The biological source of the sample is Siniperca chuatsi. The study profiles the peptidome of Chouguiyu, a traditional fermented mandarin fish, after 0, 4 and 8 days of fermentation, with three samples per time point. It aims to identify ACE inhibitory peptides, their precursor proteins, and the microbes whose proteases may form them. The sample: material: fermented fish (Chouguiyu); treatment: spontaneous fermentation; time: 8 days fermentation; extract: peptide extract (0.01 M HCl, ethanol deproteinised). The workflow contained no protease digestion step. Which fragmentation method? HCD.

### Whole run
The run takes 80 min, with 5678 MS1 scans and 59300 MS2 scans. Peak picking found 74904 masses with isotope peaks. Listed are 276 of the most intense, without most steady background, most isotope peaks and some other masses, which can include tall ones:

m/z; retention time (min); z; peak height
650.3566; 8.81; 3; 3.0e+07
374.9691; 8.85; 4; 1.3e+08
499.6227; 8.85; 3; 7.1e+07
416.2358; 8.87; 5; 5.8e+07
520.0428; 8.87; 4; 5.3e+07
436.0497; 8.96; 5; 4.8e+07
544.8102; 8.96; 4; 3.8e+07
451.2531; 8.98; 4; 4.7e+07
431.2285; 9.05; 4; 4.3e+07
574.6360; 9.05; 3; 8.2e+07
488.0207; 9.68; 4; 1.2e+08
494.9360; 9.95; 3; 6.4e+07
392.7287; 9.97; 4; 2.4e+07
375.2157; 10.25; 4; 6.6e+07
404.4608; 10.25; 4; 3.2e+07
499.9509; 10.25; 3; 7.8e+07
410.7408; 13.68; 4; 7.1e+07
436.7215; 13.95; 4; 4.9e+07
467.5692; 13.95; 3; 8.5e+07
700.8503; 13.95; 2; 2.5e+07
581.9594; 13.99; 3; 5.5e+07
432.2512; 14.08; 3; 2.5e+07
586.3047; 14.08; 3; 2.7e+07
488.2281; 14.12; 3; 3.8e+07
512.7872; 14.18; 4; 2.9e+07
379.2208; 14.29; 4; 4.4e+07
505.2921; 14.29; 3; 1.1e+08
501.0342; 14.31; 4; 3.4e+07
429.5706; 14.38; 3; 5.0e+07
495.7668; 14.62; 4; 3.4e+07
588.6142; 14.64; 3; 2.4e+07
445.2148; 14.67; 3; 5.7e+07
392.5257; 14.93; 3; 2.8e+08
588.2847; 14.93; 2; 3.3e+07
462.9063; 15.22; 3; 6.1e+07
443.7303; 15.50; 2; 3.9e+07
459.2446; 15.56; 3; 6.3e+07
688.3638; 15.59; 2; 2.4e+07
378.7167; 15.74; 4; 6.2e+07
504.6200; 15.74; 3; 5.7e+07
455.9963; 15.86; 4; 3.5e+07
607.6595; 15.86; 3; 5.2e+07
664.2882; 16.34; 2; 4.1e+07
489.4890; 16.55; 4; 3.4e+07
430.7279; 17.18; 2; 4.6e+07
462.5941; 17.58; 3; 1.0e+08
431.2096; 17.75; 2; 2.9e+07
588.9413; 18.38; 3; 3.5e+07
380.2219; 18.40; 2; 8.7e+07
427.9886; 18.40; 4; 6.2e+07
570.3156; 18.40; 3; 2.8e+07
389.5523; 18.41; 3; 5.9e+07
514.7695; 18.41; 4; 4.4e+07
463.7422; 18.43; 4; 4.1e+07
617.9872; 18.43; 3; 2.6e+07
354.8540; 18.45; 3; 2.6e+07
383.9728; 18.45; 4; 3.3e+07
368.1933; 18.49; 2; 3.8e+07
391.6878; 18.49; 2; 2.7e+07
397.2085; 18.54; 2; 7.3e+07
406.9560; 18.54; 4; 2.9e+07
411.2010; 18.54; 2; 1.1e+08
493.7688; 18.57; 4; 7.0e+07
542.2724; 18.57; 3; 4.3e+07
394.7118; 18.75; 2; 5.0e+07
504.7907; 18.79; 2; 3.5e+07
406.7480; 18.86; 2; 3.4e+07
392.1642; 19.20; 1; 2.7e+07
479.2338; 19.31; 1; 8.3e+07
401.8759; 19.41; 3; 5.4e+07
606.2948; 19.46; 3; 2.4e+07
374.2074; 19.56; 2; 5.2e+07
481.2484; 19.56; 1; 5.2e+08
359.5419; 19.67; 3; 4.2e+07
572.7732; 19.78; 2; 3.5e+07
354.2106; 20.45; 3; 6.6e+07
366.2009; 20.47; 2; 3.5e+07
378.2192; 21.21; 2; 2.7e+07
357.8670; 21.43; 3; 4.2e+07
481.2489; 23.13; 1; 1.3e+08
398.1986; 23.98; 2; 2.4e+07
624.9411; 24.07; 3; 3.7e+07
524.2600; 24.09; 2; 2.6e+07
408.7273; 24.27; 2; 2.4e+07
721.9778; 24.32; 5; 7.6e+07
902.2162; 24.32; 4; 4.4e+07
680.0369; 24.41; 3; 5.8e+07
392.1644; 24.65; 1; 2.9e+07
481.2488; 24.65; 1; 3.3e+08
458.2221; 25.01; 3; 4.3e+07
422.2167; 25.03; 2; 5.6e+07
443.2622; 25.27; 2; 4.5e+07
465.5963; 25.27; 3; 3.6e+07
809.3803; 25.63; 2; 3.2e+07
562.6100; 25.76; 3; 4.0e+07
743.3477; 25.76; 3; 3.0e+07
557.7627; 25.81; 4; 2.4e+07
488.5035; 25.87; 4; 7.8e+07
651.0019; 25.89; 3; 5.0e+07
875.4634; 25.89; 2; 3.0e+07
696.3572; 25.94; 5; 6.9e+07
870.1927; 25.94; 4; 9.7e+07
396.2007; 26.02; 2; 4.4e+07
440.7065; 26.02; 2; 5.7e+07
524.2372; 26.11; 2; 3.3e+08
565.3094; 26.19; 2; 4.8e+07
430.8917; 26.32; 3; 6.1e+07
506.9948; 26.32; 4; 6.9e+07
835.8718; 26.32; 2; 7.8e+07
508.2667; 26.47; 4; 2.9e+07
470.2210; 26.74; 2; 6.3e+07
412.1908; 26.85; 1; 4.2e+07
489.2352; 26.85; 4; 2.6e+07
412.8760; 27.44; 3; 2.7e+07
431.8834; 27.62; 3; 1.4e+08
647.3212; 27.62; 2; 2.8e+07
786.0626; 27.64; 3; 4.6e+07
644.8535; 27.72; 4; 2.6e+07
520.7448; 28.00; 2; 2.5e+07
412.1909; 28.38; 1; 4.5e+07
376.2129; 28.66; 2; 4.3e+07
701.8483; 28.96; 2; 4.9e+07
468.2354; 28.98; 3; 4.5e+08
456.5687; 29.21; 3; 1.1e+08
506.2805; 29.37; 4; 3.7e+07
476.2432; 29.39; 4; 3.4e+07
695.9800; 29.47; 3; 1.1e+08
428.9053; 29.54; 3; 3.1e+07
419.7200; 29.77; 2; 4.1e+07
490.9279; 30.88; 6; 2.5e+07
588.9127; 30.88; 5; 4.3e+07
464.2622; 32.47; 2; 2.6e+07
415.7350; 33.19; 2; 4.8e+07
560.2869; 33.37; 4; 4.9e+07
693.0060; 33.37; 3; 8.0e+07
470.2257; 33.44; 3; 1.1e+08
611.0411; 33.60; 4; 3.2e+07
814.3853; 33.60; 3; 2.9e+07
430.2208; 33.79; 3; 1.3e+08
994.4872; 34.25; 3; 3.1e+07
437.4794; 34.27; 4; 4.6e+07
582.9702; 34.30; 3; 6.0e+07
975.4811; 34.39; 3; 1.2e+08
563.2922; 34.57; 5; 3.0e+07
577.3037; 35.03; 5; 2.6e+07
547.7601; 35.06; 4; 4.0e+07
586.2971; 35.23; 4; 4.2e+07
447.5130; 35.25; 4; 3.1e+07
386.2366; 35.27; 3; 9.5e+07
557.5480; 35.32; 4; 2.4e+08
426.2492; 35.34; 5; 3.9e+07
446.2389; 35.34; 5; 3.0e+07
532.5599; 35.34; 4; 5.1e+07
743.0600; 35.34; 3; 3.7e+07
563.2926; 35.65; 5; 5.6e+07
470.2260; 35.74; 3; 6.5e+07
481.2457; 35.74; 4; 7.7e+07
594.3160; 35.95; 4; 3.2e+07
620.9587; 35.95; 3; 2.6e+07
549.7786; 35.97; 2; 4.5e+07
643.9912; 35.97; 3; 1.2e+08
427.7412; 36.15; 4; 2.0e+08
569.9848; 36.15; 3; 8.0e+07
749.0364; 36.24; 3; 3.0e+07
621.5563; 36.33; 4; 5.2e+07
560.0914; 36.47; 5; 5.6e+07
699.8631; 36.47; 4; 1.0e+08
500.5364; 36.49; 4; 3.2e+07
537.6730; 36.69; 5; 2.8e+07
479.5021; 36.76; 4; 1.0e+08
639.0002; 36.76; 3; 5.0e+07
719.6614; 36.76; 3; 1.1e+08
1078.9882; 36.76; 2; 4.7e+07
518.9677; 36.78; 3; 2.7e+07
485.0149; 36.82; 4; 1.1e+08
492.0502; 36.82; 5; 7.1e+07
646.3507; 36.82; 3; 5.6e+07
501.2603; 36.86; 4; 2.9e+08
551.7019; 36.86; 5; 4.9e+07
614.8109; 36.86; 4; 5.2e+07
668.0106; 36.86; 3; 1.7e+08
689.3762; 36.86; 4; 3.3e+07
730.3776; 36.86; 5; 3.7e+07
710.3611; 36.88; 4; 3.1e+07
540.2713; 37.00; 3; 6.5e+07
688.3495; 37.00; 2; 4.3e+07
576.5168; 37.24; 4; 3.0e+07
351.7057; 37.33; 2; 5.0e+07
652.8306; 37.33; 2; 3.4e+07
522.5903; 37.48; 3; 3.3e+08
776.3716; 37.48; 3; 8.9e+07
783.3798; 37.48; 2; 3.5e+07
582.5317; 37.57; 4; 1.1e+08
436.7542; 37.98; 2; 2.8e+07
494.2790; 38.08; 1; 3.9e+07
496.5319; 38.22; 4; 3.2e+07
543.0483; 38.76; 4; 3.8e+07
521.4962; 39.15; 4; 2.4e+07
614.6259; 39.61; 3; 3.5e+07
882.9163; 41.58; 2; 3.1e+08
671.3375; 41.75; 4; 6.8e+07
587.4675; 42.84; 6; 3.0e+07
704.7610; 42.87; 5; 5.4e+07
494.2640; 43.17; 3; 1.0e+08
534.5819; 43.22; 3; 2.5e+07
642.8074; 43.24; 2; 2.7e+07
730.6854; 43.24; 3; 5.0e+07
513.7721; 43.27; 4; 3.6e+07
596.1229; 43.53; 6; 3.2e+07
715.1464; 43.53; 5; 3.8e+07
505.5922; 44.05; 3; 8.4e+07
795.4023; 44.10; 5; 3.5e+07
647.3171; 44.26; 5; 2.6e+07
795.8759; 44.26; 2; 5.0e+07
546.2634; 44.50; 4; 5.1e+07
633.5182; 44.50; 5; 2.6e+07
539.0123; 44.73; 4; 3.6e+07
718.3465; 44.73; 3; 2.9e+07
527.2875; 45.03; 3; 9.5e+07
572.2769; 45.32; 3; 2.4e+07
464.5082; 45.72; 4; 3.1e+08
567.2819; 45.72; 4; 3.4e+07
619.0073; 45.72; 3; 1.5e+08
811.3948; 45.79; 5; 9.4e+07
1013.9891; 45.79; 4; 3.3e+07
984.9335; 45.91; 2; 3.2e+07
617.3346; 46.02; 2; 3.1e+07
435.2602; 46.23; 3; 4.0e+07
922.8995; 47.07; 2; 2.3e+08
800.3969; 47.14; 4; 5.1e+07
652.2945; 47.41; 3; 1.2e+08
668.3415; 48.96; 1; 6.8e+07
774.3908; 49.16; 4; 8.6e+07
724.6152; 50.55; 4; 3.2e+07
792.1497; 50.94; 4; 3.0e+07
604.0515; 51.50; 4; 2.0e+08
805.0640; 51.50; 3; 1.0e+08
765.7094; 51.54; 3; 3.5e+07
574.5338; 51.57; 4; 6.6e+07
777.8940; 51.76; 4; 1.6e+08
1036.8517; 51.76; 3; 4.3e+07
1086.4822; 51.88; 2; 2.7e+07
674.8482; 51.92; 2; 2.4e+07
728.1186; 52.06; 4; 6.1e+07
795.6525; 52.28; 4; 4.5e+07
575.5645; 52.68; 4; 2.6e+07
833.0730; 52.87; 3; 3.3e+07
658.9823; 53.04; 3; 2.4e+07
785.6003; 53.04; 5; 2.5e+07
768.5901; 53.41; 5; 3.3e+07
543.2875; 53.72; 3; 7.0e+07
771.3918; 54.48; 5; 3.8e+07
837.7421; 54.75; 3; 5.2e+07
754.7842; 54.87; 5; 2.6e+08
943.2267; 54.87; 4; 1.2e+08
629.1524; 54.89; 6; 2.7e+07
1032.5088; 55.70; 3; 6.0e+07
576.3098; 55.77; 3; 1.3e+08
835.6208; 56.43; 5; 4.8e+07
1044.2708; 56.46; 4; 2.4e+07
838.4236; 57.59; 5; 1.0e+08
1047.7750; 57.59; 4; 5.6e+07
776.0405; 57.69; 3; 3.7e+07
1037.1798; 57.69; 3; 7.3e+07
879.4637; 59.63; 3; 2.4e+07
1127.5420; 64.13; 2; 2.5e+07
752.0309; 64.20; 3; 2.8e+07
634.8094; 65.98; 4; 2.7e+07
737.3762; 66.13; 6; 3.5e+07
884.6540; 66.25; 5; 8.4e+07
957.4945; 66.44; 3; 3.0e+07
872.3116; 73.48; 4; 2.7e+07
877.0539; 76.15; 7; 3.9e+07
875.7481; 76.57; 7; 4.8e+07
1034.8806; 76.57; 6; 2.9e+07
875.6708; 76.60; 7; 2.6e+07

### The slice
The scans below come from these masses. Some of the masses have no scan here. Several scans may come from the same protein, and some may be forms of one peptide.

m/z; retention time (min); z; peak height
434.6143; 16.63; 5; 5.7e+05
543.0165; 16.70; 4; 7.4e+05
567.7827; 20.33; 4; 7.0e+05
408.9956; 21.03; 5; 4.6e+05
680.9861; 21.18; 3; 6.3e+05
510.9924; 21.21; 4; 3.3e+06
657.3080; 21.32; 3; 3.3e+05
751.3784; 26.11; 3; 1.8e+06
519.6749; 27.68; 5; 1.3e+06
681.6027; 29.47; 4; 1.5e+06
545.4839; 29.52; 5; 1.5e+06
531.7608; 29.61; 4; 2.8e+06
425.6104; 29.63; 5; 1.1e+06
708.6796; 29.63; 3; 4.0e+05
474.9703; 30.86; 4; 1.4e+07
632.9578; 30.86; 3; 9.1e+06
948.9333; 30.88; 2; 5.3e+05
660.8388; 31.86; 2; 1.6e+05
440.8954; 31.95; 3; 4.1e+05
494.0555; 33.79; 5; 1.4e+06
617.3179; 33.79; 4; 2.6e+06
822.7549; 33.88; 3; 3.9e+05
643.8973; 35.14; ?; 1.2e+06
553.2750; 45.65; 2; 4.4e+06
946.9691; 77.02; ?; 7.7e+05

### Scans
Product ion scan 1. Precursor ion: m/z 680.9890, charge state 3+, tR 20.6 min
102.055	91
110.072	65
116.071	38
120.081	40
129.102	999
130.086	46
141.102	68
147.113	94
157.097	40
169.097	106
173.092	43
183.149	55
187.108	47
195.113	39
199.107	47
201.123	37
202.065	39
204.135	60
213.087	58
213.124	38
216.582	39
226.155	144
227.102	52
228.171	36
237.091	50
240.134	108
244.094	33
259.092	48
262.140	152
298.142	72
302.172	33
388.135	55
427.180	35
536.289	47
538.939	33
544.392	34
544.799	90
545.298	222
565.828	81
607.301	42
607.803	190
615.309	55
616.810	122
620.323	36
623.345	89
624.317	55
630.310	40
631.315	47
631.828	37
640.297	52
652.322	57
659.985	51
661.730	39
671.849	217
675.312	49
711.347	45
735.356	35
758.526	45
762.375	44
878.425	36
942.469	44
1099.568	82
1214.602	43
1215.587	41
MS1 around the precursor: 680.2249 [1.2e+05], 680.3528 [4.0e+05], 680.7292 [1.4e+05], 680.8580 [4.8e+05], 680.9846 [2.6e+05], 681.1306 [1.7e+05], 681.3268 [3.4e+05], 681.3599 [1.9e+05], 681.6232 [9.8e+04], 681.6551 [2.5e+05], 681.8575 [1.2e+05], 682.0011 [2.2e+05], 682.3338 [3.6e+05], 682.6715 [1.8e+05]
Marked peaks: immonium E = 102.055; immonium H = 110.072; immonium F = 120.081; y2-CH4SO = 173.092; b2 = 228.171; y2 = 237.091; b5 = 615.309; y11++ = 640.297; prec-NH3+++ = 675.312; b12-H2O++ = 711.347; b6 = 762.375; y11-CH4SO = 1215.587
ID: KVEEEFPDLSKHNNHM(+15.99)A
How sure: 0.90
Source protein: creatine kinase (C7ASM1, Siniperca chuatsi)

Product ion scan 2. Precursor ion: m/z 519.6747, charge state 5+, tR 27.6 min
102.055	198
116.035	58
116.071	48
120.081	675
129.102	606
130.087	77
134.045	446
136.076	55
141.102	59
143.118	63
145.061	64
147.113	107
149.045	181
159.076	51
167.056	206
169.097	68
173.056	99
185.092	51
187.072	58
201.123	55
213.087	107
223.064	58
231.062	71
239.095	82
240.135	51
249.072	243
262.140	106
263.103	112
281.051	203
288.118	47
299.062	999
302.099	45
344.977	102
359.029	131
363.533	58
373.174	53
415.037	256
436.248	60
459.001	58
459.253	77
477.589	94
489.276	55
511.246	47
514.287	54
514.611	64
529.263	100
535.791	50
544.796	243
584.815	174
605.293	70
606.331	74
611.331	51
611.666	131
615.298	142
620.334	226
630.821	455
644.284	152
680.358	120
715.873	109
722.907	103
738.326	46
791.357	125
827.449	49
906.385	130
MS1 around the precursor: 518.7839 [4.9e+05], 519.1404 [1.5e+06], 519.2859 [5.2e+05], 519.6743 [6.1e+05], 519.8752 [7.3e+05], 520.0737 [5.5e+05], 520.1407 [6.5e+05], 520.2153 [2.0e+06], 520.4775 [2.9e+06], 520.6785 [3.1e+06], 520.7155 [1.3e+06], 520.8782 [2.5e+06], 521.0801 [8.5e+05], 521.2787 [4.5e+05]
Marked peaks: immonium E = 102.055; y2-NH3++ = 116.071; immonium F = 120.081; y1-H2O = 129.102; y1-NH3 = 130.087; y1 = 147.113; b6-NH3++ = 373.174; y16+++ = 611.666; b5 = 615.298
ID: KVEEEFPDLSKHNNHMAKVLTK
How sure: 0.60
Also possible: another sequence or form (prob. 0.40)
Source protein: creatine kinase (C7ASM1, Siniperca chuatsi), if the peptide is right

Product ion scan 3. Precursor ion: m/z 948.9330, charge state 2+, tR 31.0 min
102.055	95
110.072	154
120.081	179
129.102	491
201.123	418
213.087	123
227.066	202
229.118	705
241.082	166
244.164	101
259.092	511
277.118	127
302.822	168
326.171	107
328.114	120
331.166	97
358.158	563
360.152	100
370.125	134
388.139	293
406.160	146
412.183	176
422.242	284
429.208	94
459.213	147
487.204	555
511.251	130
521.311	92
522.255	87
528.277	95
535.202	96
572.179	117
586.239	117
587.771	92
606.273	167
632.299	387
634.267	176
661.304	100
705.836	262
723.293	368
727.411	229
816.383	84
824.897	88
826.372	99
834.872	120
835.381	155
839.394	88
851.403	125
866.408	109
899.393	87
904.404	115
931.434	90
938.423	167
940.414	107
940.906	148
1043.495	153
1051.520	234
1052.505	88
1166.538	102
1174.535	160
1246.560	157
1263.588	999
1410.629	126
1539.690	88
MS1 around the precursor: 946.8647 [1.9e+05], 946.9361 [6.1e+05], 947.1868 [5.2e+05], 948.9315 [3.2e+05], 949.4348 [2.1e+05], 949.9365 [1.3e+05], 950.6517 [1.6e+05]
Marked peaks: immonium E = 102.055; immonium H = 110.072; immonium F = 120.081; a2 = 201.123; int(PD) = 213.087; b2 = 229.118; int(EE-H2O) = 241.082; int(EE) = 259.092; int(EF) = 277.118; int(PDL) = 326.171; b3 = 358.158; int(FPD) = 360.152; int(EEF) = 406.160; b4 = 487.204; int(EEEF) = 535.202; y5 = 586.239; a5 = 606.273; y11++ = 632.299; b5 = 634.267; y12++ = 705.836; y6 = 723.293; y14-NH3++ = 826.372; y14++ = 834.872; y14++ isotope = 835.381; y7 = 851.403; y15++ = 899.393; b15++ = 904.404; y8 = 938.423; prec-NH3++ = 940.414; y9 = 1051.520; y10 = 1166.538; y11-NH3 = 1246.560; y11 = 1263.588; b13 = 1539.690
ID: VEEEFPDLSKHNNHMA
How sure: 0.99
Source protein: creatine kinase (C7ASM1, Siniperca chuatsi)

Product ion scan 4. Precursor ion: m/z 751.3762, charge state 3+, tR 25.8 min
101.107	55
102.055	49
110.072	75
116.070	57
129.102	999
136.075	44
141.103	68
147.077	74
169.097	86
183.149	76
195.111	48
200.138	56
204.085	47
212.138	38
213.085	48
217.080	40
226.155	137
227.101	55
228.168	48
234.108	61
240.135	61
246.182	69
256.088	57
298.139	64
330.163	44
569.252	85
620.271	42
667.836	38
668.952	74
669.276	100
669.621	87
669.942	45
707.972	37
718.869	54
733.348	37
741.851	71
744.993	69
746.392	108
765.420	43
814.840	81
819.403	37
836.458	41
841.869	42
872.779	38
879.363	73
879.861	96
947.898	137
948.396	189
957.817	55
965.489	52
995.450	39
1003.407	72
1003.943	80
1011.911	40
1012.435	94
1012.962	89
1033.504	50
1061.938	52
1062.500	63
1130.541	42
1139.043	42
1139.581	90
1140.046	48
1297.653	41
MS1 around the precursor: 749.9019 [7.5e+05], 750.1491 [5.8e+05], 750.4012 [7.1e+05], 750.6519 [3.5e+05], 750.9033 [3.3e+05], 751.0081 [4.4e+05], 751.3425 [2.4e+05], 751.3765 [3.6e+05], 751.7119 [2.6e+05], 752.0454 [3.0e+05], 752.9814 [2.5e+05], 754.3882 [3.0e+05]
Marked peaks: a1 = 101.107; immonium E = 102.055; immonium H = 110.072; b2 = 228.168; y2 = 246.182; y14++ = 819.403; b17-NH3++ = 995.450; y17++ = 1012.962; y18++ = 1062.500
ID: KVEEEFPDLSKHNNHMAKV
How sure: 0.60
Also possible: another sequence or form (prob. 0.40)
Source protein: creatine kinase (C7ASM1, Siniperca chuatsi), if the peptide is right

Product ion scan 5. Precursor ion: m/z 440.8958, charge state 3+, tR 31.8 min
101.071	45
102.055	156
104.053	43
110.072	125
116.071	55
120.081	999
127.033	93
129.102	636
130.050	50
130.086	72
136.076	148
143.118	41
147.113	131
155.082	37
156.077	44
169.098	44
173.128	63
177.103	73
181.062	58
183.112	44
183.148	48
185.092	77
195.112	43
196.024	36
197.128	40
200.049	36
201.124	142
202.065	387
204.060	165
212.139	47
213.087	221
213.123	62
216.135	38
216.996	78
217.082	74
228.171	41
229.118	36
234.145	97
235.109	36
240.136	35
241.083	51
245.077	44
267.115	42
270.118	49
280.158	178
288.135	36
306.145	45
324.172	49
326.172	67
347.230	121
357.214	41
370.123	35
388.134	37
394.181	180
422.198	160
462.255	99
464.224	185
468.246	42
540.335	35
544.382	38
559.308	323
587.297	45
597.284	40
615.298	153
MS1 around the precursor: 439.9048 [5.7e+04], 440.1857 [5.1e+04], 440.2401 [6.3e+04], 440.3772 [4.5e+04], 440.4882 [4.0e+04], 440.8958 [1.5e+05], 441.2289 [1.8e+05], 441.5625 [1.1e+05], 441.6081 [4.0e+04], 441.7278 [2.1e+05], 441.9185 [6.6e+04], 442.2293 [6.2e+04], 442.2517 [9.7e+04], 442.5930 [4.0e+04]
Against scan 1, this peptide measures about 720.28 Da lighter. The peaks in common include that scan's b2 and b5. Shifted by that mass, divided by the ion's charge: that scan's y11++ to 280.158 (y5++ here).
Marked peaks: immonium E = 102.055; immonium F = 120.081; y1-H2O = 129.102; y1-NH3 = 130.086; y1 = 147.113; y2-H2O = 216.135; b2 = 228.171; y2 = 234.145; y5++ = 280.158; int(PDL) = 326.172; y3 = 347.230; b3 = 357.214; int(EEE-H2O) = 370.123; int(EEE) = 388.134; y4 = 462.255; b4-H2O = 468.246; y5 = 559.308; b5-H2O = 597.284; b5 = 615.298
ID: KVEEEFPDLSK
How sure: 0.99
Source protein: creatine kinase (C7ASM1, Siniperca chuatsi)

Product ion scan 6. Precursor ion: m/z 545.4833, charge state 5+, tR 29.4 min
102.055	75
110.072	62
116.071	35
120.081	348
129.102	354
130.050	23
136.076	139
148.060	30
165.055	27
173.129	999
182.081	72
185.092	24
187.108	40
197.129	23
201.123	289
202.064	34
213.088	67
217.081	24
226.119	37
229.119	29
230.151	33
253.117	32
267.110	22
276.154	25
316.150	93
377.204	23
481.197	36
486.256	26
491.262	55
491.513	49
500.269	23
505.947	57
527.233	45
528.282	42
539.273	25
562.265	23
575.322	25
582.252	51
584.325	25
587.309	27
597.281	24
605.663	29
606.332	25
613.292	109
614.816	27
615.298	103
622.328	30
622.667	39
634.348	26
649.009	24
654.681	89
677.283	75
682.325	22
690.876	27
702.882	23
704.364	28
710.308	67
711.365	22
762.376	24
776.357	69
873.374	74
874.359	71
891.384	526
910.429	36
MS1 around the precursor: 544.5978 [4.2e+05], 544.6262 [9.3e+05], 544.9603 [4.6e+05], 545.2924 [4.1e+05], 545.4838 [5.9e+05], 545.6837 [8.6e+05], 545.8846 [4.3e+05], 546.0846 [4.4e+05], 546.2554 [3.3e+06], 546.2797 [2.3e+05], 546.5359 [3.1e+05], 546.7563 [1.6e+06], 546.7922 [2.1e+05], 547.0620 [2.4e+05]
Marked peaks: immonium E = 102.055; immonium H = 110.072; immonium F = 120.081; y1-H2O = 130.050; y1 = 148.060; y2 = 276.154; y3 = 377.204; b4 = 486.256; b5 = 615.298; y16+++ = 622.328; y16+++ isotope = 622.667; y17+++ = 654.681; y12++ = 711.365
ID: KVEEEFPDLSKHNNHMAKVLTKE
How sure: 0.90
Source protein: creatine kinase (C7ASM1, Siniperca chuatsi)

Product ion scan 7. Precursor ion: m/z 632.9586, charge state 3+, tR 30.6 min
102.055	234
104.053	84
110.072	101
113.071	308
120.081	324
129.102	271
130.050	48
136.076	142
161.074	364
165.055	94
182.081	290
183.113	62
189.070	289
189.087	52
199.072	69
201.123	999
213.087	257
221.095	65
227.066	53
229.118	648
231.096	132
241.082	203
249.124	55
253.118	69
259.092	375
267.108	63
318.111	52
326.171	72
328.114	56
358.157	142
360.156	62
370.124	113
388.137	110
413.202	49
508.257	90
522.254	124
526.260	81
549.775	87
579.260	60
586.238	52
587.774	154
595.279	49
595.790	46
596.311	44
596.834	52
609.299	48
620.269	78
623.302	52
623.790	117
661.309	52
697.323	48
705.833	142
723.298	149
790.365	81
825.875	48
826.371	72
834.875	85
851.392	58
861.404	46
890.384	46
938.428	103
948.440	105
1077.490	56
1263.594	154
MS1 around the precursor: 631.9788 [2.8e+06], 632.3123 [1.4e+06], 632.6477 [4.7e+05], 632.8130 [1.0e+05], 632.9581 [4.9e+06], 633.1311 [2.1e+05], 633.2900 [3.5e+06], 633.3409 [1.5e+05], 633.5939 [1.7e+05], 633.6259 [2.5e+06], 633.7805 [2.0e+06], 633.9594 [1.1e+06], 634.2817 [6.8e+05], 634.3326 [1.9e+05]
Same neutral mass as scan 3, in a different charge state and at about the same time. The peaks in common include that scan's b3, y5, y6, y7, y8, y11, y12++ and y14++.
Marked peaks: immonium E = 102.055; immonium M = 104.053; immonium H = 110.072; immonium F = 120.081; a2 = 201.123; int(PD) = 213.087; y2 = 221.095; b2 = 229.118; int(EE-CO) = 231.096; int(EE-H2O) = 241.082; int(EE) = 259.092; int(PDL) = 326.171; b3 = 358.157; int(FPD) = 360.156; int(EEE-H2O) = 370.124; int(EEE) = 388.137; int(PDLS) = 413.202; y9++ = 526.260; y5 = 586.238; y11-NH3++ = 623.790; y12-NH3++ = 697.323; y12++ = 705.833; y6 = 723.298; y14-H2O++ = 825.875; y14-NH3++ = 826.371; y14++ = 834.875; y7 = 851.392; y15-H2O++ = 890.384; y8 = 938.428; y11 = 1263.594
ID: VEEEFPDLSKHNNHMA
How sure: 0.99
Source protein: creatine kinase (C7ASM1, Siniperca chuatsi)

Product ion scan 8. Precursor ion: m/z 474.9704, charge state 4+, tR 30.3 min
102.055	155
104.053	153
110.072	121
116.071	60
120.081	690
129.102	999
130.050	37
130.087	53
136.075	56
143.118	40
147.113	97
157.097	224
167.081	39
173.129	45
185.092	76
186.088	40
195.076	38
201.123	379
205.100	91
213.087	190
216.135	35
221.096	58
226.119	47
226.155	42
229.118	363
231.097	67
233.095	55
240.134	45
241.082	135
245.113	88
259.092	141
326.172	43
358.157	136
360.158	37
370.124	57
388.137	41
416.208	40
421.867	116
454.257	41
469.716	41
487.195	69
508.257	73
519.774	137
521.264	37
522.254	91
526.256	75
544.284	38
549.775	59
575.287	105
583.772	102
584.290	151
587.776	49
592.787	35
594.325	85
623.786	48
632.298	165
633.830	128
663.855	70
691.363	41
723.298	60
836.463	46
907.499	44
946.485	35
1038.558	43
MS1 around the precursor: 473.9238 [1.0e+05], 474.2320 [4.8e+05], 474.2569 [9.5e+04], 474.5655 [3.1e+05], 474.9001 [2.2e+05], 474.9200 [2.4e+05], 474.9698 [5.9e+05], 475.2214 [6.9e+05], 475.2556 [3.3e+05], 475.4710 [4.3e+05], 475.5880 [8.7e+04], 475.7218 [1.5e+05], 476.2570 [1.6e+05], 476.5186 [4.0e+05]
The same neutral mass as scan 3, at another charge. Shared peaks include that scan's b2, b3, y6 and y11++.
Marked peaks: immonium E = 102.055; immonium M = 104.053; immonium H = 110.072; immonium F = 120.081; a2 = 201.123; y2 = 221.096; b2 = 229.118; int(PDL) = 326.172; b3 = 358.157; int(FPD) = 360.158; int(EEE-H2O) = 370.124; int(EEE) = 388.137; y11+++ = 421.867; y8++ = 469.716; y9++ = 526.256; y10++ = 583.772; y11-NH3++ = 623.786; y11++ = 632.298; y6 = 723.298
ID: VEEEFPDLSKHNNHMA
How sure: 0.99
Source protein: creatine kinase (C7ASM1, Siniperca chuatsi)

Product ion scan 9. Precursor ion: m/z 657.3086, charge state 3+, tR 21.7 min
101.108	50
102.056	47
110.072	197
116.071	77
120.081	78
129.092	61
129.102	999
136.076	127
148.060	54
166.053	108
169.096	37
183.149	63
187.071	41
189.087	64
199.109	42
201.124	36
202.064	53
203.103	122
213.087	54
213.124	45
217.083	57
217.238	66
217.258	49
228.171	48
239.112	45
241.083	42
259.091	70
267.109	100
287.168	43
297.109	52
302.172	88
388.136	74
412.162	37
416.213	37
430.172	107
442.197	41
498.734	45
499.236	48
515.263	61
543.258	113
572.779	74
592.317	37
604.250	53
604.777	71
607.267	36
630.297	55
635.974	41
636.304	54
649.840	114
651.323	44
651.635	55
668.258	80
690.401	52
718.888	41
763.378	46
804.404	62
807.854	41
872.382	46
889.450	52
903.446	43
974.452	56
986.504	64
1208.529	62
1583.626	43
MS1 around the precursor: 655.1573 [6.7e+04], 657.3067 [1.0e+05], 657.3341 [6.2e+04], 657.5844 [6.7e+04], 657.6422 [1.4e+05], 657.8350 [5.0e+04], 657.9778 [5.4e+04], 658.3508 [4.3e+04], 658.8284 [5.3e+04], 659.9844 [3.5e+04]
Compared with scan 1, the neutral mass is about 71.04 Da lighter. Shared peaks include that scan's b2. Moved by the same mass, divided by the ion's charge: scan 1's y2 to 166.053 (y1 here), y11++ to 604.777 (y10++ here).
Marked peaks: a1 = 101.108; immonium E = 102.056; immonium H = 110.072; immonium F = 120.081; y1 = 166.053; b2 = 228.171; y2-CH4SO = 239.112; y7++ = 442.197; y8++ = 498.734; y8++ isotope = 499.236; y10-CH4SO++ = 572.779; y10++ = 604.777; prec-CH4SO+++ = 635.974; prec-CH4SO+++ isotope = 636.304; prec-NH3+++ = 651.635; y5 = 668.258; b8 = 974.452
ID: KVEEEFPDLSKHNNHM(+15.99)
How sure: 0.90
Source protein: creatine kinase (C7ASM1, Siniperca chuatsi)

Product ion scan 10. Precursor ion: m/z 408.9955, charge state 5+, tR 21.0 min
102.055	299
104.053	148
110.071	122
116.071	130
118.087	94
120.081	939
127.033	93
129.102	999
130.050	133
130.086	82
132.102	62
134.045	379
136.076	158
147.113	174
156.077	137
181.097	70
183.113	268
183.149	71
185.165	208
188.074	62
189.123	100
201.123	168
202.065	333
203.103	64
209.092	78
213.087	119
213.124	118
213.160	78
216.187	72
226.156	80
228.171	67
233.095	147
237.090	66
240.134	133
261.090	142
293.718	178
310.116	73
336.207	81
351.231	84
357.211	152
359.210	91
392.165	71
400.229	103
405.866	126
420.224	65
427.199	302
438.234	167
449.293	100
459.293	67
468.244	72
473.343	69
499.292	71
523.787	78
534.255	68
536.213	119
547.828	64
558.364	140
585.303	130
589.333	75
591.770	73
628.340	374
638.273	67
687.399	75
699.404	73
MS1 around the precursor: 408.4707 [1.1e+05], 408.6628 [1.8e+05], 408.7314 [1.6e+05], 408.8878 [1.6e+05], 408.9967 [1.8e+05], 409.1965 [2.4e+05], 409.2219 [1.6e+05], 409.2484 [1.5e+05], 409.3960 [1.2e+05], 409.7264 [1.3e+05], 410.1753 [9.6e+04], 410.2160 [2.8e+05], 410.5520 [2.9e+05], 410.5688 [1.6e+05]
Against scan 9, this peptide measures about 71.04 Da heavier. The peaks in common include scan 9's b2. Shifted by that mass, divided by the ion's charge: that scan's y1 to 237.090 (y2 here), y8++ to 534.255 (y9++ here).
Marked peaks: immonium E = 102.055; immonium M = 104.053; immonium H = 110.071; immonium F = 120.081; b2 = 228.171; y2 = 237.090; b3 = 357.211; y11+++ = 427.199; b4-H2O = 468.244; y9++ = 534.255; y10++ = 591.770
ID: KVEEEFPDLSKHNNHM(+15.99)A
How sure: 0.90
Source protein: creatine kinase (C7ASM1, Siniperca chuatsi)

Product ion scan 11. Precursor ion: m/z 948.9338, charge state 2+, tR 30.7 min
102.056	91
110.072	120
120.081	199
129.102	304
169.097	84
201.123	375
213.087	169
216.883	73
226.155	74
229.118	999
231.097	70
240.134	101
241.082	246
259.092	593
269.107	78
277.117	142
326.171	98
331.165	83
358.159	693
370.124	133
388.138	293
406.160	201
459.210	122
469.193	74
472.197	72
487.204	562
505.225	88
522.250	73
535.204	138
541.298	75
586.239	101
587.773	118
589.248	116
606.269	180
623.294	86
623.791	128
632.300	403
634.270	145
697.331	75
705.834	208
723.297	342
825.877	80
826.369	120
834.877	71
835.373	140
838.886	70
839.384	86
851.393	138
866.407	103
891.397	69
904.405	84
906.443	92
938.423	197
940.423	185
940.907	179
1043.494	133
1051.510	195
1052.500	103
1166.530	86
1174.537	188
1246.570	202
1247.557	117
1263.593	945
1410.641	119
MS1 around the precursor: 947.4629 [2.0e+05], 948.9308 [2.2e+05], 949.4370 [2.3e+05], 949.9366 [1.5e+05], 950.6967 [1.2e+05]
Same neutral mass as scan 8, in a different charge state and at about the same time. The peaks in common include that scan's b2, b3, y6 and y11++.
Marked peaks: immonium E = 102.056; immonium H = 110.072; immonium F = 120.081; a2 = 201.123; int(PD) = 213.087; b2 = 229.118; int(EE-CO) = 231.097; int(EE-H2O) = 241.082; int(EE) = 259.092; int(HM) = 269.107; int(EF) = 277.117; int(PDL) = 326.171; b3 = 358.159; int(EEE-H2O) = 370.124; int(EEE) = 388.138; int(EEF) = 406.160; a4 = 459.210; b4-H2O = 469.193; y4 = 472.197; b4 = 487.204; int(EEEF) = 535.204; int(PDLSK) = 541.298; y5 = 586.239; y11-H2O++ = 623.294; y11-NH3++ = 623.791; y11++ = 632.300; b5 = 634.270; y12++ = 705.834; y6 = 723.297; y14-H2O++ = 825.877; y14-NH3++ = 826.369; y14++ = 834.877; y14++ isotope = 835.373; b14++ = 838.886; b14++ isotope = 839.384; y7 = 851.393; b15++ = 904.405; y8 = 938.423; prec-NH3++ = 940.423; y9 = 1051.510; y10 = 1166.530; y11-NH3 = 1246.570; y11 = 1263.593; y12 = 1410.641
ID: VEEEFPDLSKHNNHMA
How sure: 0.99
Source protein: creatine kinase (C7ASM1, Siniperca chuatsi)

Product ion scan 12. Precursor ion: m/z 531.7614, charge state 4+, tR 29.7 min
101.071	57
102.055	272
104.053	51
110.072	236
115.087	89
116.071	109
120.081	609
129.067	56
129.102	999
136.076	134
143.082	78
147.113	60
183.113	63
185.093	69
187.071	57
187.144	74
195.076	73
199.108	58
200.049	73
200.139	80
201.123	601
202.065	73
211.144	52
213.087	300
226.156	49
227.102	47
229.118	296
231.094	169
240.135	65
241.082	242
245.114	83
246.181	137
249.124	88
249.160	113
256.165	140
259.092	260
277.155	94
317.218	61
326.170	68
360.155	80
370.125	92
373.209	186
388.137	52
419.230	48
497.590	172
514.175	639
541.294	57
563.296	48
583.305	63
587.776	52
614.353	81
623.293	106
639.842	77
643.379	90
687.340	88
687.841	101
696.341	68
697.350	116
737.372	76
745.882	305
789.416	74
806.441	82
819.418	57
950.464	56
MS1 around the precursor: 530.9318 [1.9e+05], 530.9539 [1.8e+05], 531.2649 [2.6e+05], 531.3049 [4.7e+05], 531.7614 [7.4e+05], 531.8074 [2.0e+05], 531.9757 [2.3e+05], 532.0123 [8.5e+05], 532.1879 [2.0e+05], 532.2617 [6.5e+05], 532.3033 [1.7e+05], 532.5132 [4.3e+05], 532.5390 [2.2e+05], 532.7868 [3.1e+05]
Against scan 7, the neutral mass is about 227.16 Da heavier. The peaks in common include that scan's b2. Moved by the same mass, divided by the ion's charge: scan 7's y6 to 950.464 (y8 here), y9++ to 639.842 (y11++ here), y12++ to 819.418 (y14++ here).
Marked peaks: immonium E = 102.055; immonium M = 104.053; immonium H = 110.072; immonium F = 120.081; a2 = 201.123; b2 = 229.118; y2 = 246.181; y3 = 317.218; int(PDL) = 326.170; int(FPD) = 360.155; int(EEE-H2O) = 370.125; int(EEE) = 388.137; y13+++ = 497.590; y10++ = 583.305; y11++ = 639.842; y12++ = 697.350; y13-NH3++ = 737.372; y13++ = 745.882; y14++ = 819.418; y8 = 950.464
ID: VEEEFPDLSKHNNHMAKV
How sure: 0.99
Source protein: creatine kinase (C7ASM1, Siniperca chuatsi)

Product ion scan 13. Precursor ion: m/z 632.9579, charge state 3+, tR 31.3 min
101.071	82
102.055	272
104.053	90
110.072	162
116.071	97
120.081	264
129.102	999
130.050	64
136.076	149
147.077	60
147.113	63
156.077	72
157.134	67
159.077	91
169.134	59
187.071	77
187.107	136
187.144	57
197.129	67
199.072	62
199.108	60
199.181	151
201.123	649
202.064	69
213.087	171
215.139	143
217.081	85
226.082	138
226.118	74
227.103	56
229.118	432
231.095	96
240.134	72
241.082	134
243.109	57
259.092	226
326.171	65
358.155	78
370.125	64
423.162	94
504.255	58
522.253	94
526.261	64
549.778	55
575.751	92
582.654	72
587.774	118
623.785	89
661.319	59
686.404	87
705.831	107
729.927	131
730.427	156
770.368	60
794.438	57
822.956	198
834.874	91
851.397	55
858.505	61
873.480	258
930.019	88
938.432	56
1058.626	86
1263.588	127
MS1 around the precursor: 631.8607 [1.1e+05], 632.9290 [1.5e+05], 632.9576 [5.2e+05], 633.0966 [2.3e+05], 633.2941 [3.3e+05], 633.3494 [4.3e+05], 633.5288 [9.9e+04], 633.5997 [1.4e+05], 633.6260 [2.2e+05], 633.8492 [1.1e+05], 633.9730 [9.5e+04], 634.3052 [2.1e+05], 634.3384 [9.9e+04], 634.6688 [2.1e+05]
The same neutral mass as scan 3, in a different charge state and at about the same time. Shared peaks include scan 3's b2, b3, y7, y8, y11, y12++ and y14++.
Marked peaks: immonium E = 102.055; immonium M = 104.053; immonium H = 110.072; immonium F = 120.081; a2 = 201.123; b2 = 229.118; int(PDL) = 326.171; b3 = 358.155; y9++ = 526.261; b10++ = 587.774; y11-NH3++ = 623.785; y12++ = 705.831; b13++ = 770.368; y14++ = 834.874; y7 = 851.397; y8 = 938.432; y11 = 1263.588
ID: VEEEFPDLSKHNNHMA
How sure: 0.99
Source protein: creatine kinase (C7ASM1, Siniperca chuatsi)

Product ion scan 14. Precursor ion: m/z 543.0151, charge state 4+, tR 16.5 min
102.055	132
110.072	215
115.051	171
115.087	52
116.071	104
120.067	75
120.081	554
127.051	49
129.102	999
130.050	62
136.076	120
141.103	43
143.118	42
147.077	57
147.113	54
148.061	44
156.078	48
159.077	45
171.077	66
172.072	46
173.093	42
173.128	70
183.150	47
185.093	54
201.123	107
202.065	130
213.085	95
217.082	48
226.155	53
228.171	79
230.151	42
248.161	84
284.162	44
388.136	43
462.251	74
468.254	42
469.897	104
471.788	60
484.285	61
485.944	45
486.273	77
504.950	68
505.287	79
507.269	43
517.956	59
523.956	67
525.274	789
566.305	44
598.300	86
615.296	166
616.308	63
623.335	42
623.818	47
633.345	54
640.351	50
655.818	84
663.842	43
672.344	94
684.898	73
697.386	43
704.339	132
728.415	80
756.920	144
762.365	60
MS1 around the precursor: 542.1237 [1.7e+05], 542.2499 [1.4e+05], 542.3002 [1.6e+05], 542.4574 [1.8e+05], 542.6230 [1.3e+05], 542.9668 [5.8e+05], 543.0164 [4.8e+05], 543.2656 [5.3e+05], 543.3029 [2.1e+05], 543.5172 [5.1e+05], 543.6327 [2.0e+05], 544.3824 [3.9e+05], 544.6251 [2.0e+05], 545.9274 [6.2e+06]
Against scan 1, the neutral mass is about 128.09 Da heavier. The peaks in common include scan 1's b2, b5 and b6. Shifted by that mass, divided by the ion's charge: scan 1's y11++ to 704.339 (y12++ here).
Marked peaks: immonium E = 102.055; immonium H = 110.072; immonium F = 120.081; y1-H2O = 129.102; y1 = 147.113; y2-NH3 = 201.123; b2 = 228.171; int(EEE) = 388.136; y12+++ = 469.897; y10-CH4SO++ = 566.305; y10++ = 598.300; b5 = 615.296; y11-CH4SO++ = 623.818; y11++ = 655.818; y12-CH4SO++ = 672.344; y12++ = 704.339; b6 = 762.365
ID: KVEEEFPDLSKHNNHM(+15.99)AK
How sure: 0.90
Source protein: creatine kinase (C7ASM1, Siniperca chuatsi)

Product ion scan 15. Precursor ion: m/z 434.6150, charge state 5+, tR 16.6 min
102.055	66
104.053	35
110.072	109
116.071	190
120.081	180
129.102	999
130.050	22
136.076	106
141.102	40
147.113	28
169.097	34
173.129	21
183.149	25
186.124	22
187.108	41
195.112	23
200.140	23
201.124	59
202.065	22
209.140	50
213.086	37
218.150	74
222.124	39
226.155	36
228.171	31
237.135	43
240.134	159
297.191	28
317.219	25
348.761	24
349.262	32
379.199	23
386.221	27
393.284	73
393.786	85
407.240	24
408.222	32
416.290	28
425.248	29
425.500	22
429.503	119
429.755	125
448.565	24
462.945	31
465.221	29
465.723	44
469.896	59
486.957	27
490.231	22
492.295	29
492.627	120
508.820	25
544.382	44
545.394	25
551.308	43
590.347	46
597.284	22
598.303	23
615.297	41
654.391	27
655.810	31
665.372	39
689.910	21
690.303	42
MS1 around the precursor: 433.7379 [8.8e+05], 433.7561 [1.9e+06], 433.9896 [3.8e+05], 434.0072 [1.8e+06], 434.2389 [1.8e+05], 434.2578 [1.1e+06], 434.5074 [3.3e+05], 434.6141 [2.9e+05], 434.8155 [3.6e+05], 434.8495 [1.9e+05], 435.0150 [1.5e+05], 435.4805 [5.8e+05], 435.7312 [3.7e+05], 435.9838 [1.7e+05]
Same neutral mass as scan 14, in a different charge state and at about the same time. Shared peaks include that scan's b2, b5, y1, y10++, y11++ and y12+++.
Marked peaks: immonium E = 102.055; immonium M = 104.053; immonium H = 110.072; immonium F = 120.081; y1-H2O = 129.102; y1 = 147.113; y2-H2O = 200.140; y2-NH3 = 201.124; y2 = 218.150; b2 = 228.171; y12+++ = 469.896; b5-H2O = 597.284; y10++ = 598.303; b5 = 615.297; y11++ = 655.810
ID: KVEEEFPDLSKHNNHM(+15.99)AK
How sure: 0.90
Source protein: creatine kinase (C7ASM1, Siniperca chuatsi)

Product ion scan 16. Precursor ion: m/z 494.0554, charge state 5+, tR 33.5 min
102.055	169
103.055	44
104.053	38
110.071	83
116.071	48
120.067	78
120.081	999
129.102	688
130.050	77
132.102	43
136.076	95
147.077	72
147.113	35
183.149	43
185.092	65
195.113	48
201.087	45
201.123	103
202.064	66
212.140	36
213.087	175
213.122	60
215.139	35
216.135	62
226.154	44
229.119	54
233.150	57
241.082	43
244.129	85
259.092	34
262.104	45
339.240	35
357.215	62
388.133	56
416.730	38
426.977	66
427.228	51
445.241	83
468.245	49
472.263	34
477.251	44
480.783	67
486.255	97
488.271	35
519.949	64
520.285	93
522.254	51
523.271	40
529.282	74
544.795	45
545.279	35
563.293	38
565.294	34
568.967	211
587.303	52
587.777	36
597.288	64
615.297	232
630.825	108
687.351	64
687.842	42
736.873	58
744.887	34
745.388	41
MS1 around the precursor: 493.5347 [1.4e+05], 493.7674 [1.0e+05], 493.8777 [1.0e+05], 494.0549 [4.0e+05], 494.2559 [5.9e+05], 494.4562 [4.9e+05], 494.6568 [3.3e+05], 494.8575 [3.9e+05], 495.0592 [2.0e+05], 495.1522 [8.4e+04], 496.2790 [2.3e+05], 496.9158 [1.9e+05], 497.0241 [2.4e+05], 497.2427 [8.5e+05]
Relative to scan 6, this peptide measures about 257.14 Da lighter. Shared peaks include scan 6's b4 and b5. Moved by the same mass, divided by the ion's charge: that scan's y3 to 120.067 (y1 here), y17+++ to 568.967 (y15+++ here).
Marked peaks: y1-H2O = 102.055; immonium M = 104.053; immonium H = 110.071; y1 = 120.067; immonium F = 120.081; y2-H2O = 215.139; y2 = 233.150; b3 = 357.215; int(EEE) = 388.133; b4-H2O = 468.245; b4 = 486.255; y15+++ = 568.967; a5 = 587.303; b10++ = 587.777; b5-H2O = 597.288; b5 = 615.297
ID: KVEEEFPDLSKHNNHMAKVLT
How sure: 0.90
Source protein: creatine kinase (C7ASM1, Siniperca chuatsi)

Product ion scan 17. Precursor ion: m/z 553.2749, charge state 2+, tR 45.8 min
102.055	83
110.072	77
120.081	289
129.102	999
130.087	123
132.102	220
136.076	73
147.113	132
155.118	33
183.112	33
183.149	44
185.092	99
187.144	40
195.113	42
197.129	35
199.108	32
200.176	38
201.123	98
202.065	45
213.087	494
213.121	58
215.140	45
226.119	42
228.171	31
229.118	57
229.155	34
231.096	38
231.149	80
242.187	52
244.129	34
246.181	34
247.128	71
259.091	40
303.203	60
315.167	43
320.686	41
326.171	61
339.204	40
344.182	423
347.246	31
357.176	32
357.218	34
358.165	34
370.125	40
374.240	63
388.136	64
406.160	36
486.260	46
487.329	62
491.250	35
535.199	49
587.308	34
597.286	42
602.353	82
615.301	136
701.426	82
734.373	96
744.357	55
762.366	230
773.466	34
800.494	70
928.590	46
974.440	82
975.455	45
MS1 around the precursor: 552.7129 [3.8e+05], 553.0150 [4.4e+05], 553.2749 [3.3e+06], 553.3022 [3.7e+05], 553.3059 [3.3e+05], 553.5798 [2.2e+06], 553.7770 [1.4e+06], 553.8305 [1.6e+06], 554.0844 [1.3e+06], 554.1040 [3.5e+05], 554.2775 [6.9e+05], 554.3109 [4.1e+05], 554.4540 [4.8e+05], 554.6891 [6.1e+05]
Against scan 5, the neutral mass is about 215.13 Da lighter. Recurring here: that scan's b2, b3 and b5. Moved by the same mass: scan 5's y3 to 132.102 (y1 here), y4 to 247.128 (y2 here), y5 to 344.182 (y3 here).
Marked peaks: immonium E = 102.055; immonium F = 120.081; y1 = 132.102; a2 = 200.176; b2 = 228.171; y2-H2O = 229.118; y2 = 247.128; y3-H2O = 326.171; b3-H2O = 339.204; y3 = 344.182; b3 = 357.218; int(EEE-H2O) = 370.125; int(EEE) = 388.136; int(EEF) = 406.160; b4 = 486.260; y4 = 491.250; a5 = 587.308; b5-H2O = 597.286; b5 = 615.301; a6 = 734.373; b6-H2O = 744.357; b6 = 762.366; b8 = 974.440
ID: KVEEEFPDL
How sure: 0.99
Source protein: creatine kinase (C7ASM1, Siniperca chuatsi)
Further peaks fit a co-eluting peptide: KADKEIEDLKIKVVDLAGVK, charge 4, m/z 553.58; its peaks: y1 = 147.113; y2 = 246.181; y3 = 303.203; b3 = 315.167; y4 = 374.240; y6 = 602.353; y8 = 800.494

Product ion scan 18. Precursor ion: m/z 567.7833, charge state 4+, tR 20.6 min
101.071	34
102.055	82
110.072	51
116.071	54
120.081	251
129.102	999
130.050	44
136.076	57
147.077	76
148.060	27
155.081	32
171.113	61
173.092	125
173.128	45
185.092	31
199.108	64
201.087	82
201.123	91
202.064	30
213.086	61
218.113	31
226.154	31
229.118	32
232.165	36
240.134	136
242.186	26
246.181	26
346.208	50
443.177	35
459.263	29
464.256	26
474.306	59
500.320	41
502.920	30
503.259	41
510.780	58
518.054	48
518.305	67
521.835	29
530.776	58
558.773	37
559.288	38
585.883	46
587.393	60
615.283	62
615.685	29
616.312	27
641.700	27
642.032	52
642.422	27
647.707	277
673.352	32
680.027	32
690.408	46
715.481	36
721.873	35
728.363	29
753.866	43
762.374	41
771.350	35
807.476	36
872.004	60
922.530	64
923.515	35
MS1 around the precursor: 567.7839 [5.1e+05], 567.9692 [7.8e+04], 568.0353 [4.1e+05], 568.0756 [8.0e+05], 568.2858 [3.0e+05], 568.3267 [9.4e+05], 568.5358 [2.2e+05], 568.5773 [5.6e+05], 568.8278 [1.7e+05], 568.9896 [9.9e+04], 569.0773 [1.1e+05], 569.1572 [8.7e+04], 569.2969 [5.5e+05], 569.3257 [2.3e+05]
Against scan 14, this peptide measures about 99.07 Da heavier. Recurring here: that scan's b6. Moved by the same mass, divided by the ion's charge: scan 14's y1 to 246.181 (y2 here), y12++ to 753.866 (y13++ here), y12+++ to 502.920 (y13+++ here).
Marked peaks: immonium E = 102.055; immonium H = 110.072; immonium F = 120.081; y2 = 246.181; y4 = 464.256; y13+++ = 502.920; y13+++ isotope = 503.259; y13-CH4SO++ = 721.873; y13++ = 753.866; b6 = 762.374
ID: KVEEEFPDLSKHNNHM(+15.99)AKV
How sure: 0.60
Also possible: another sequence or form (prob. 0.40)
Source protein: creatine kinase (C7ASM1, Siniperca chuatsi), if the peptide is right

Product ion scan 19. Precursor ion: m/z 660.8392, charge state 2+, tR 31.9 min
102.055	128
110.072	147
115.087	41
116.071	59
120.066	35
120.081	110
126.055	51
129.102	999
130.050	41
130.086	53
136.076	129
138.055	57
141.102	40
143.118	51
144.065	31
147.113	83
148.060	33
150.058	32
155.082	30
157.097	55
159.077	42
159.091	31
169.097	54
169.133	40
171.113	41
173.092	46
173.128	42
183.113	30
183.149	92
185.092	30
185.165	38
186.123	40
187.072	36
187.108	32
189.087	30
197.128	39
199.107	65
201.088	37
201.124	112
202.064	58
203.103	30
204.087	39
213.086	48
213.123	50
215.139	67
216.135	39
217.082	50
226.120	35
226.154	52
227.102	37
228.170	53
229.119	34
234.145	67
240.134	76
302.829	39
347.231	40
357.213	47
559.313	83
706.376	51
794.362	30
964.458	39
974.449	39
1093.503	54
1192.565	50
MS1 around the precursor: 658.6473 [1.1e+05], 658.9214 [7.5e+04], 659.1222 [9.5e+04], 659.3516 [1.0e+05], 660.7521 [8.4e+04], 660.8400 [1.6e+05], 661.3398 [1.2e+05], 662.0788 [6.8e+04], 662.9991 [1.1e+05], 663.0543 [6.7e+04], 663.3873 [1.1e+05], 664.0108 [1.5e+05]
Same neutral mass as scan 5, at another charge and at about the same time. The peaks in common include scan 5's b2, b3, y1, y2, y3 and y5.
Marked peaks: immonium E = 102.055; immonium F = 120.081; y1-H2O = 129.102; y1-NH3 = 130.086; y1 = 147.113; y2-H2O = 216.135; b2 = 228.170; y2 = 234.145; y3 = 347.231; b3 = 357.213; y5 = 559.313; y6 = 706.376; y8 = 964.458; b8 = 974.449; y9 = 1093.503; y10 = 1192.565
ID: KVEEEFPDLSK
How sure: 0.99
Source protein: creatine kinase (C7ASM1, Siniperca chuatsi)

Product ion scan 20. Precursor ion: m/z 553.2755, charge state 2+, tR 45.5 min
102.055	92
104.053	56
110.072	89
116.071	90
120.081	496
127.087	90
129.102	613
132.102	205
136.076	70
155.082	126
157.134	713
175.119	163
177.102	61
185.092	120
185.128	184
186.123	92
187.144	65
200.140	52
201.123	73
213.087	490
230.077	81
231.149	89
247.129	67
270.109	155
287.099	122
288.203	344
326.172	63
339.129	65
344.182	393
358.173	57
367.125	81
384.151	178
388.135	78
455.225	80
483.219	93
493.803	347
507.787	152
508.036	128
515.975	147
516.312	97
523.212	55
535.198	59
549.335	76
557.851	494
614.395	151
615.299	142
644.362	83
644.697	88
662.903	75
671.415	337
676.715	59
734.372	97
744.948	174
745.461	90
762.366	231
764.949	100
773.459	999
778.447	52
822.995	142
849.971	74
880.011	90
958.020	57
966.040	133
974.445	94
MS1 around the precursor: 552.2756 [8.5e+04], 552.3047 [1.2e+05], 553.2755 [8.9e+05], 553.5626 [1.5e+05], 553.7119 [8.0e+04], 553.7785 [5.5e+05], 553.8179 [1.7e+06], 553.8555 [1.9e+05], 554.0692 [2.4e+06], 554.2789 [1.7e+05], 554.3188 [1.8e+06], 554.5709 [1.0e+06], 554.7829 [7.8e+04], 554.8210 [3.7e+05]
The same precursor as scan 17 and at about the same time. Recurring here: scan 17's b5, b6, b8, y1, y2 and y3.
Marked peaks: immonium E = 102.055; immonium F = 120.081; y1 = 132.102; y2 = 247.129; y3-H2O = 326.172; y3 = 344.182; b5 = 615.299; a6 = 734.372; b6 = 762.366; b8 = 974.445
ID: KVEEEFPDL
How sure: 0.99
Source protein: creatine kinase (C7ASM1, Siniperca chuatsi)

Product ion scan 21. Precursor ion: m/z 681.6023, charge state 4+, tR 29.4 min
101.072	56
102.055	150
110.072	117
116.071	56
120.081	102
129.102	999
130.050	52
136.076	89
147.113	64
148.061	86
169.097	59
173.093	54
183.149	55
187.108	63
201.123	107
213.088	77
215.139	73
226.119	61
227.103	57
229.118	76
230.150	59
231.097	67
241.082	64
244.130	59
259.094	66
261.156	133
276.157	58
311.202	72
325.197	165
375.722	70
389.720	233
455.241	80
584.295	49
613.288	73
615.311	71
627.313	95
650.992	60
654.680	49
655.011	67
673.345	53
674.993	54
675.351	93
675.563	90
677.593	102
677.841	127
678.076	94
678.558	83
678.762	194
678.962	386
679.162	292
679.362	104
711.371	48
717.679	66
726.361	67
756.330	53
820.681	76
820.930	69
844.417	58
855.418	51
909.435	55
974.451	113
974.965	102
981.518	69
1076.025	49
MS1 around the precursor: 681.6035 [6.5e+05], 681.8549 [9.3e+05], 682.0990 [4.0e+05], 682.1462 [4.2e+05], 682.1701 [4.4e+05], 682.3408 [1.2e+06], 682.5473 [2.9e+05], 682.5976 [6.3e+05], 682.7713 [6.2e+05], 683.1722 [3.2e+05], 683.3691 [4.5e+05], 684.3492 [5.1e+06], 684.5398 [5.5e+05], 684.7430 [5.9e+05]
The same neutral mass as scan 6, at another charge and at about the same time. The peaks in common include that scan's y1, y2, y12++ and y17+++.
Marked peaks: immonium E = 102.055; immonium H = 110.072; immonium F = 120.081; y1-H2O = 130.050; y1 = 148.061; y2 = 276.157; y17+++ = 654.680; y17+++ isotope = 655.011; y12++ = 711.371; b8 = 974.451; y17++ = 981.518
ID: KVEEEFPDLSKHNNHMAKVLTKE
How sure: 0.90
Source protein: creatine kinase (C7ASM1, Siniperca chuatsi)

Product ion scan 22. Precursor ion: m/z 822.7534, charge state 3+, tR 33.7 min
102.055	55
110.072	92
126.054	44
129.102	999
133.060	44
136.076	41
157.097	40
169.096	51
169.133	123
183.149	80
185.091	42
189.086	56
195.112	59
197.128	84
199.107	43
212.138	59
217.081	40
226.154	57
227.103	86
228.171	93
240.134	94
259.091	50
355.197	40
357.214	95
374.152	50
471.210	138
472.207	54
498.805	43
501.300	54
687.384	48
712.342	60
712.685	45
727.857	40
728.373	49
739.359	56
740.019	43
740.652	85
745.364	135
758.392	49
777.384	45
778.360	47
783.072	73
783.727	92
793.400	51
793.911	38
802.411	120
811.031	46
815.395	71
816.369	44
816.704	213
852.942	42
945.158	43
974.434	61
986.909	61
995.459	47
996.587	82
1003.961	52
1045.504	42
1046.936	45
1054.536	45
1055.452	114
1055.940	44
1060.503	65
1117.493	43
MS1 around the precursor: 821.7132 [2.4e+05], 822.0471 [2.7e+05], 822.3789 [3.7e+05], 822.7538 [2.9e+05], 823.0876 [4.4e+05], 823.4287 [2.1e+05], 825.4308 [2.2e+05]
Relative to scan 5, this peptide measures about 1145.57 Da heavier. Shared peaks include scan 5's b2 and b3. Moved by the same mass, divided by the ion's charge: that scan's y5++ to 852.942 (y15++ here).
Marked peaks: y1-H2O = 102.055; immonium H = 110.072; b2 = 228.171; b3 = 357.214; b13++ = 777.384; y15++ = 852.942; b8 = 974.434; b17-NH3++ = 995.459; b17++ = 1003.961
ID: KVEEEFPDLSKHNNHMAKVLT
How sure: 0.90
Source protein: creatine kinase (C7ASM1, Siniperca chuatsi)

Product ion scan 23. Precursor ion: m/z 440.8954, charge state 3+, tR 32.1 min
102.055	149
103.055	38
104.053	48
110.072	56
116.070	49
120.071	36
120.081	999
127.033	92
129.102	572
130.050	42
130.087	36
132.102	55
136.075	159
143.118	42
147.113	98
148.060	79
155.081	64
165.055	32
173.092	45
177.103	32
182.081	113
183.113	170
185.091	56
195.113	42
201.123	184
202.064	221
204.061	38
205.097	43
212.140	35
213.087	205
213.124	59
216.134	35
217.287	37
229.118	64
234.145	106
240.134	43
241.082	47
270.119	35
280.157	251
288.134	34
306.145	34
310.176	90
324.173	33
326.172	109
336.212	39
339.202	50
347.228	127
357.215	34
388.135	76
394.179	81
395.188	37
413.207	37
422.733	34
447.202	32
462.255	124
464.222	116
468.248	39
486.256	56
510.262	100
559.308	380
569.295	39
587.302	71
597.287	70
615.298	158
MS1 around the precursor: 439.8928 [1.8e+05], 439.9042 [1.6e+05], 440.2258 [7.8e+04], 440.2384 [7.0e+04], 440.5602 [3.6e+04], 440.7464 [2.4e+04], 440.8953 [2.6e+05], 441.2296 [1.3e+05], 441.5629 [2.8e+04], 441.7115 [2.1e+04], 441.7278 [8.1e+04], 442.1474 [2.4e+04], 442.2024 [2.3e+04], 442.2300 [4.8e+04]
The same neutral mass as scan 19, at another charge and at about the same time. Recurring here: that scan's b3, y1, y2, y3 and y5.
Marked peaks: immonium E = 102.055; immonium F = 120.081; y1-H2O = 129.102; y1-NH3 = 130.087; y1 = 147.113; y2-H2O = 216.134; y2 = 234.145; y5++ = 280.157; int(PDL) = 326.172; b3-H2O = 339.202; y3 = 347.228; b3 = 357.215; int(EEE) = 388.135; y4 = 462.255; b4-H2O = 468.248; b4 = 486.256; y5 = 559.308; a5 = 587.302; b5-H2O = 597.287; b5 = 615.298
ID: KVEEEFPDLSK
How sure: 0.99
Source protein: creatine kinase (C7ASM1, Siniperca chuatsi)

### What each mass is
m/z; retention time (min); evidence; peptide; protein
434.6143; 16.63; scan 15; KVEEEFPDLSKHNNHM(+15.99)AK; creatine kinase (C7ASM1)
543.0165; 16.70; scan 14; KVEEEFPDLSKHNNHM(+15.99)AK; creatine kinase (C7ASM1)
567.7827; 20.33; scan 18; KVEEEFPDLSKHNNHM(+15.99)AKV (uncertain); creatine kinase (C7ASM1), if the peptide is right
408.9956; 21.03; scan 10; KVEEEFPDLSKHNNHM(+15.99)A; creatine kinase (C7ASM1)
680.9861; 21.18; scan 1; KVEEEFPDLSKHNNHM(+15.99)A; creatine kinase (C7ASM1)
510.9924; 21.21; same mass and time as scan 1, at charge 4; KVEEEFPDLSKHNNHM(+15.99)A; creatine kinase (C7ASM1)
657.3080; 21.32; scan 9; KVEEEFPDLSKHNNHM(+15.99); creatine kinase (C7ASM1)
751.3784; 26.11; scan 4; KVEEEFPDLSKHNNHMAKV (uncertain); creatine kinase (C7ASM1), if the peptide is right
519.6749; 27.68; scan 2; KVEEEFPDLSKHNNHMAKVLTK (uncertain); creatine kinase (C7ASM1), if the peptide is right
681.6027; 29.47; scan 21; KVEEEFPDLSKHNNHMAKVLTKE; creatine kinase (C7ASM1)
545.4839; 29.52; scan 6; KVEEEFPDLSKHNNHMAKVLTKE; creatine kinase (C7ASM1)
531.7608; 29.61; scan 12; VEEEFPDLSKHNNHMAKV; creatine kinase (C7ASM1)
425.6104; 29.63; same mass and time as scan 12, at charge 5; VEEEFPDLSKHNNHMAKV; creatine kinase (C7ASM1)
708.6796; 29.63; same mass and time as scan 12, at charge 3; VEEEFPDLSKHNNHMAKV; creatine kinase (C7ASM1)
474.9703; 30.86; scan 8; VEEEFPDLSKHNNHMA; creatine kinase (C7ASM1)
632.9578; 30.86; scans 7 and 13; VEEEFPDLSKHNNHMA; creatine kinase (C7ASM1)
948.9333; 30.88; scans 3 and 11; VEEEFPDLSKHNNHMA; creatine kinase (C7ASM1)
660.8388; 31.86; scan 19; KVEEEFPDLSK; creatine kinase (C7ASM1)
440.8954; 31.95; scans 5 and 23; KVEEEFPDLSK; creatine kinase (C7ASM1)
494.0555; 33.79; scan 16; KVEEEFPDLSKHNNHMAKVLT; creatine kinase (C7ASM1)
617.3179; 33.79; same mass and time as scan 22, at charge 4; KVEEEFPDLSKHNNHMAKVLT; creatine kinase (C7ASM1)
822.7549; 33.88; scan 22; KVEEEFPDLSKHNNHMAKVLT; creatine kinase (C7ASM1)
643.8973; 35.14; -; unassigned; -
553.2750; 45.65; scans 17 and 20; KVEEEFPDL; creatine kinase (C7ASM1)
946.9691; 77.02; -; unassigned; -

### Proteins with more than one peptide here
- Scans 1, 3, 5, 6, 7, 8, 9, 10, 11, 12, 13, 14, 15, 16, 17, 19, 20, 21, 22 and 23: 9 peptides of creatine kinase (C7ASM1, Siniperca chuatsi). These scans cover residues 15-37 of its 381 residues. Scans 2, 4 and 18 may belong here too.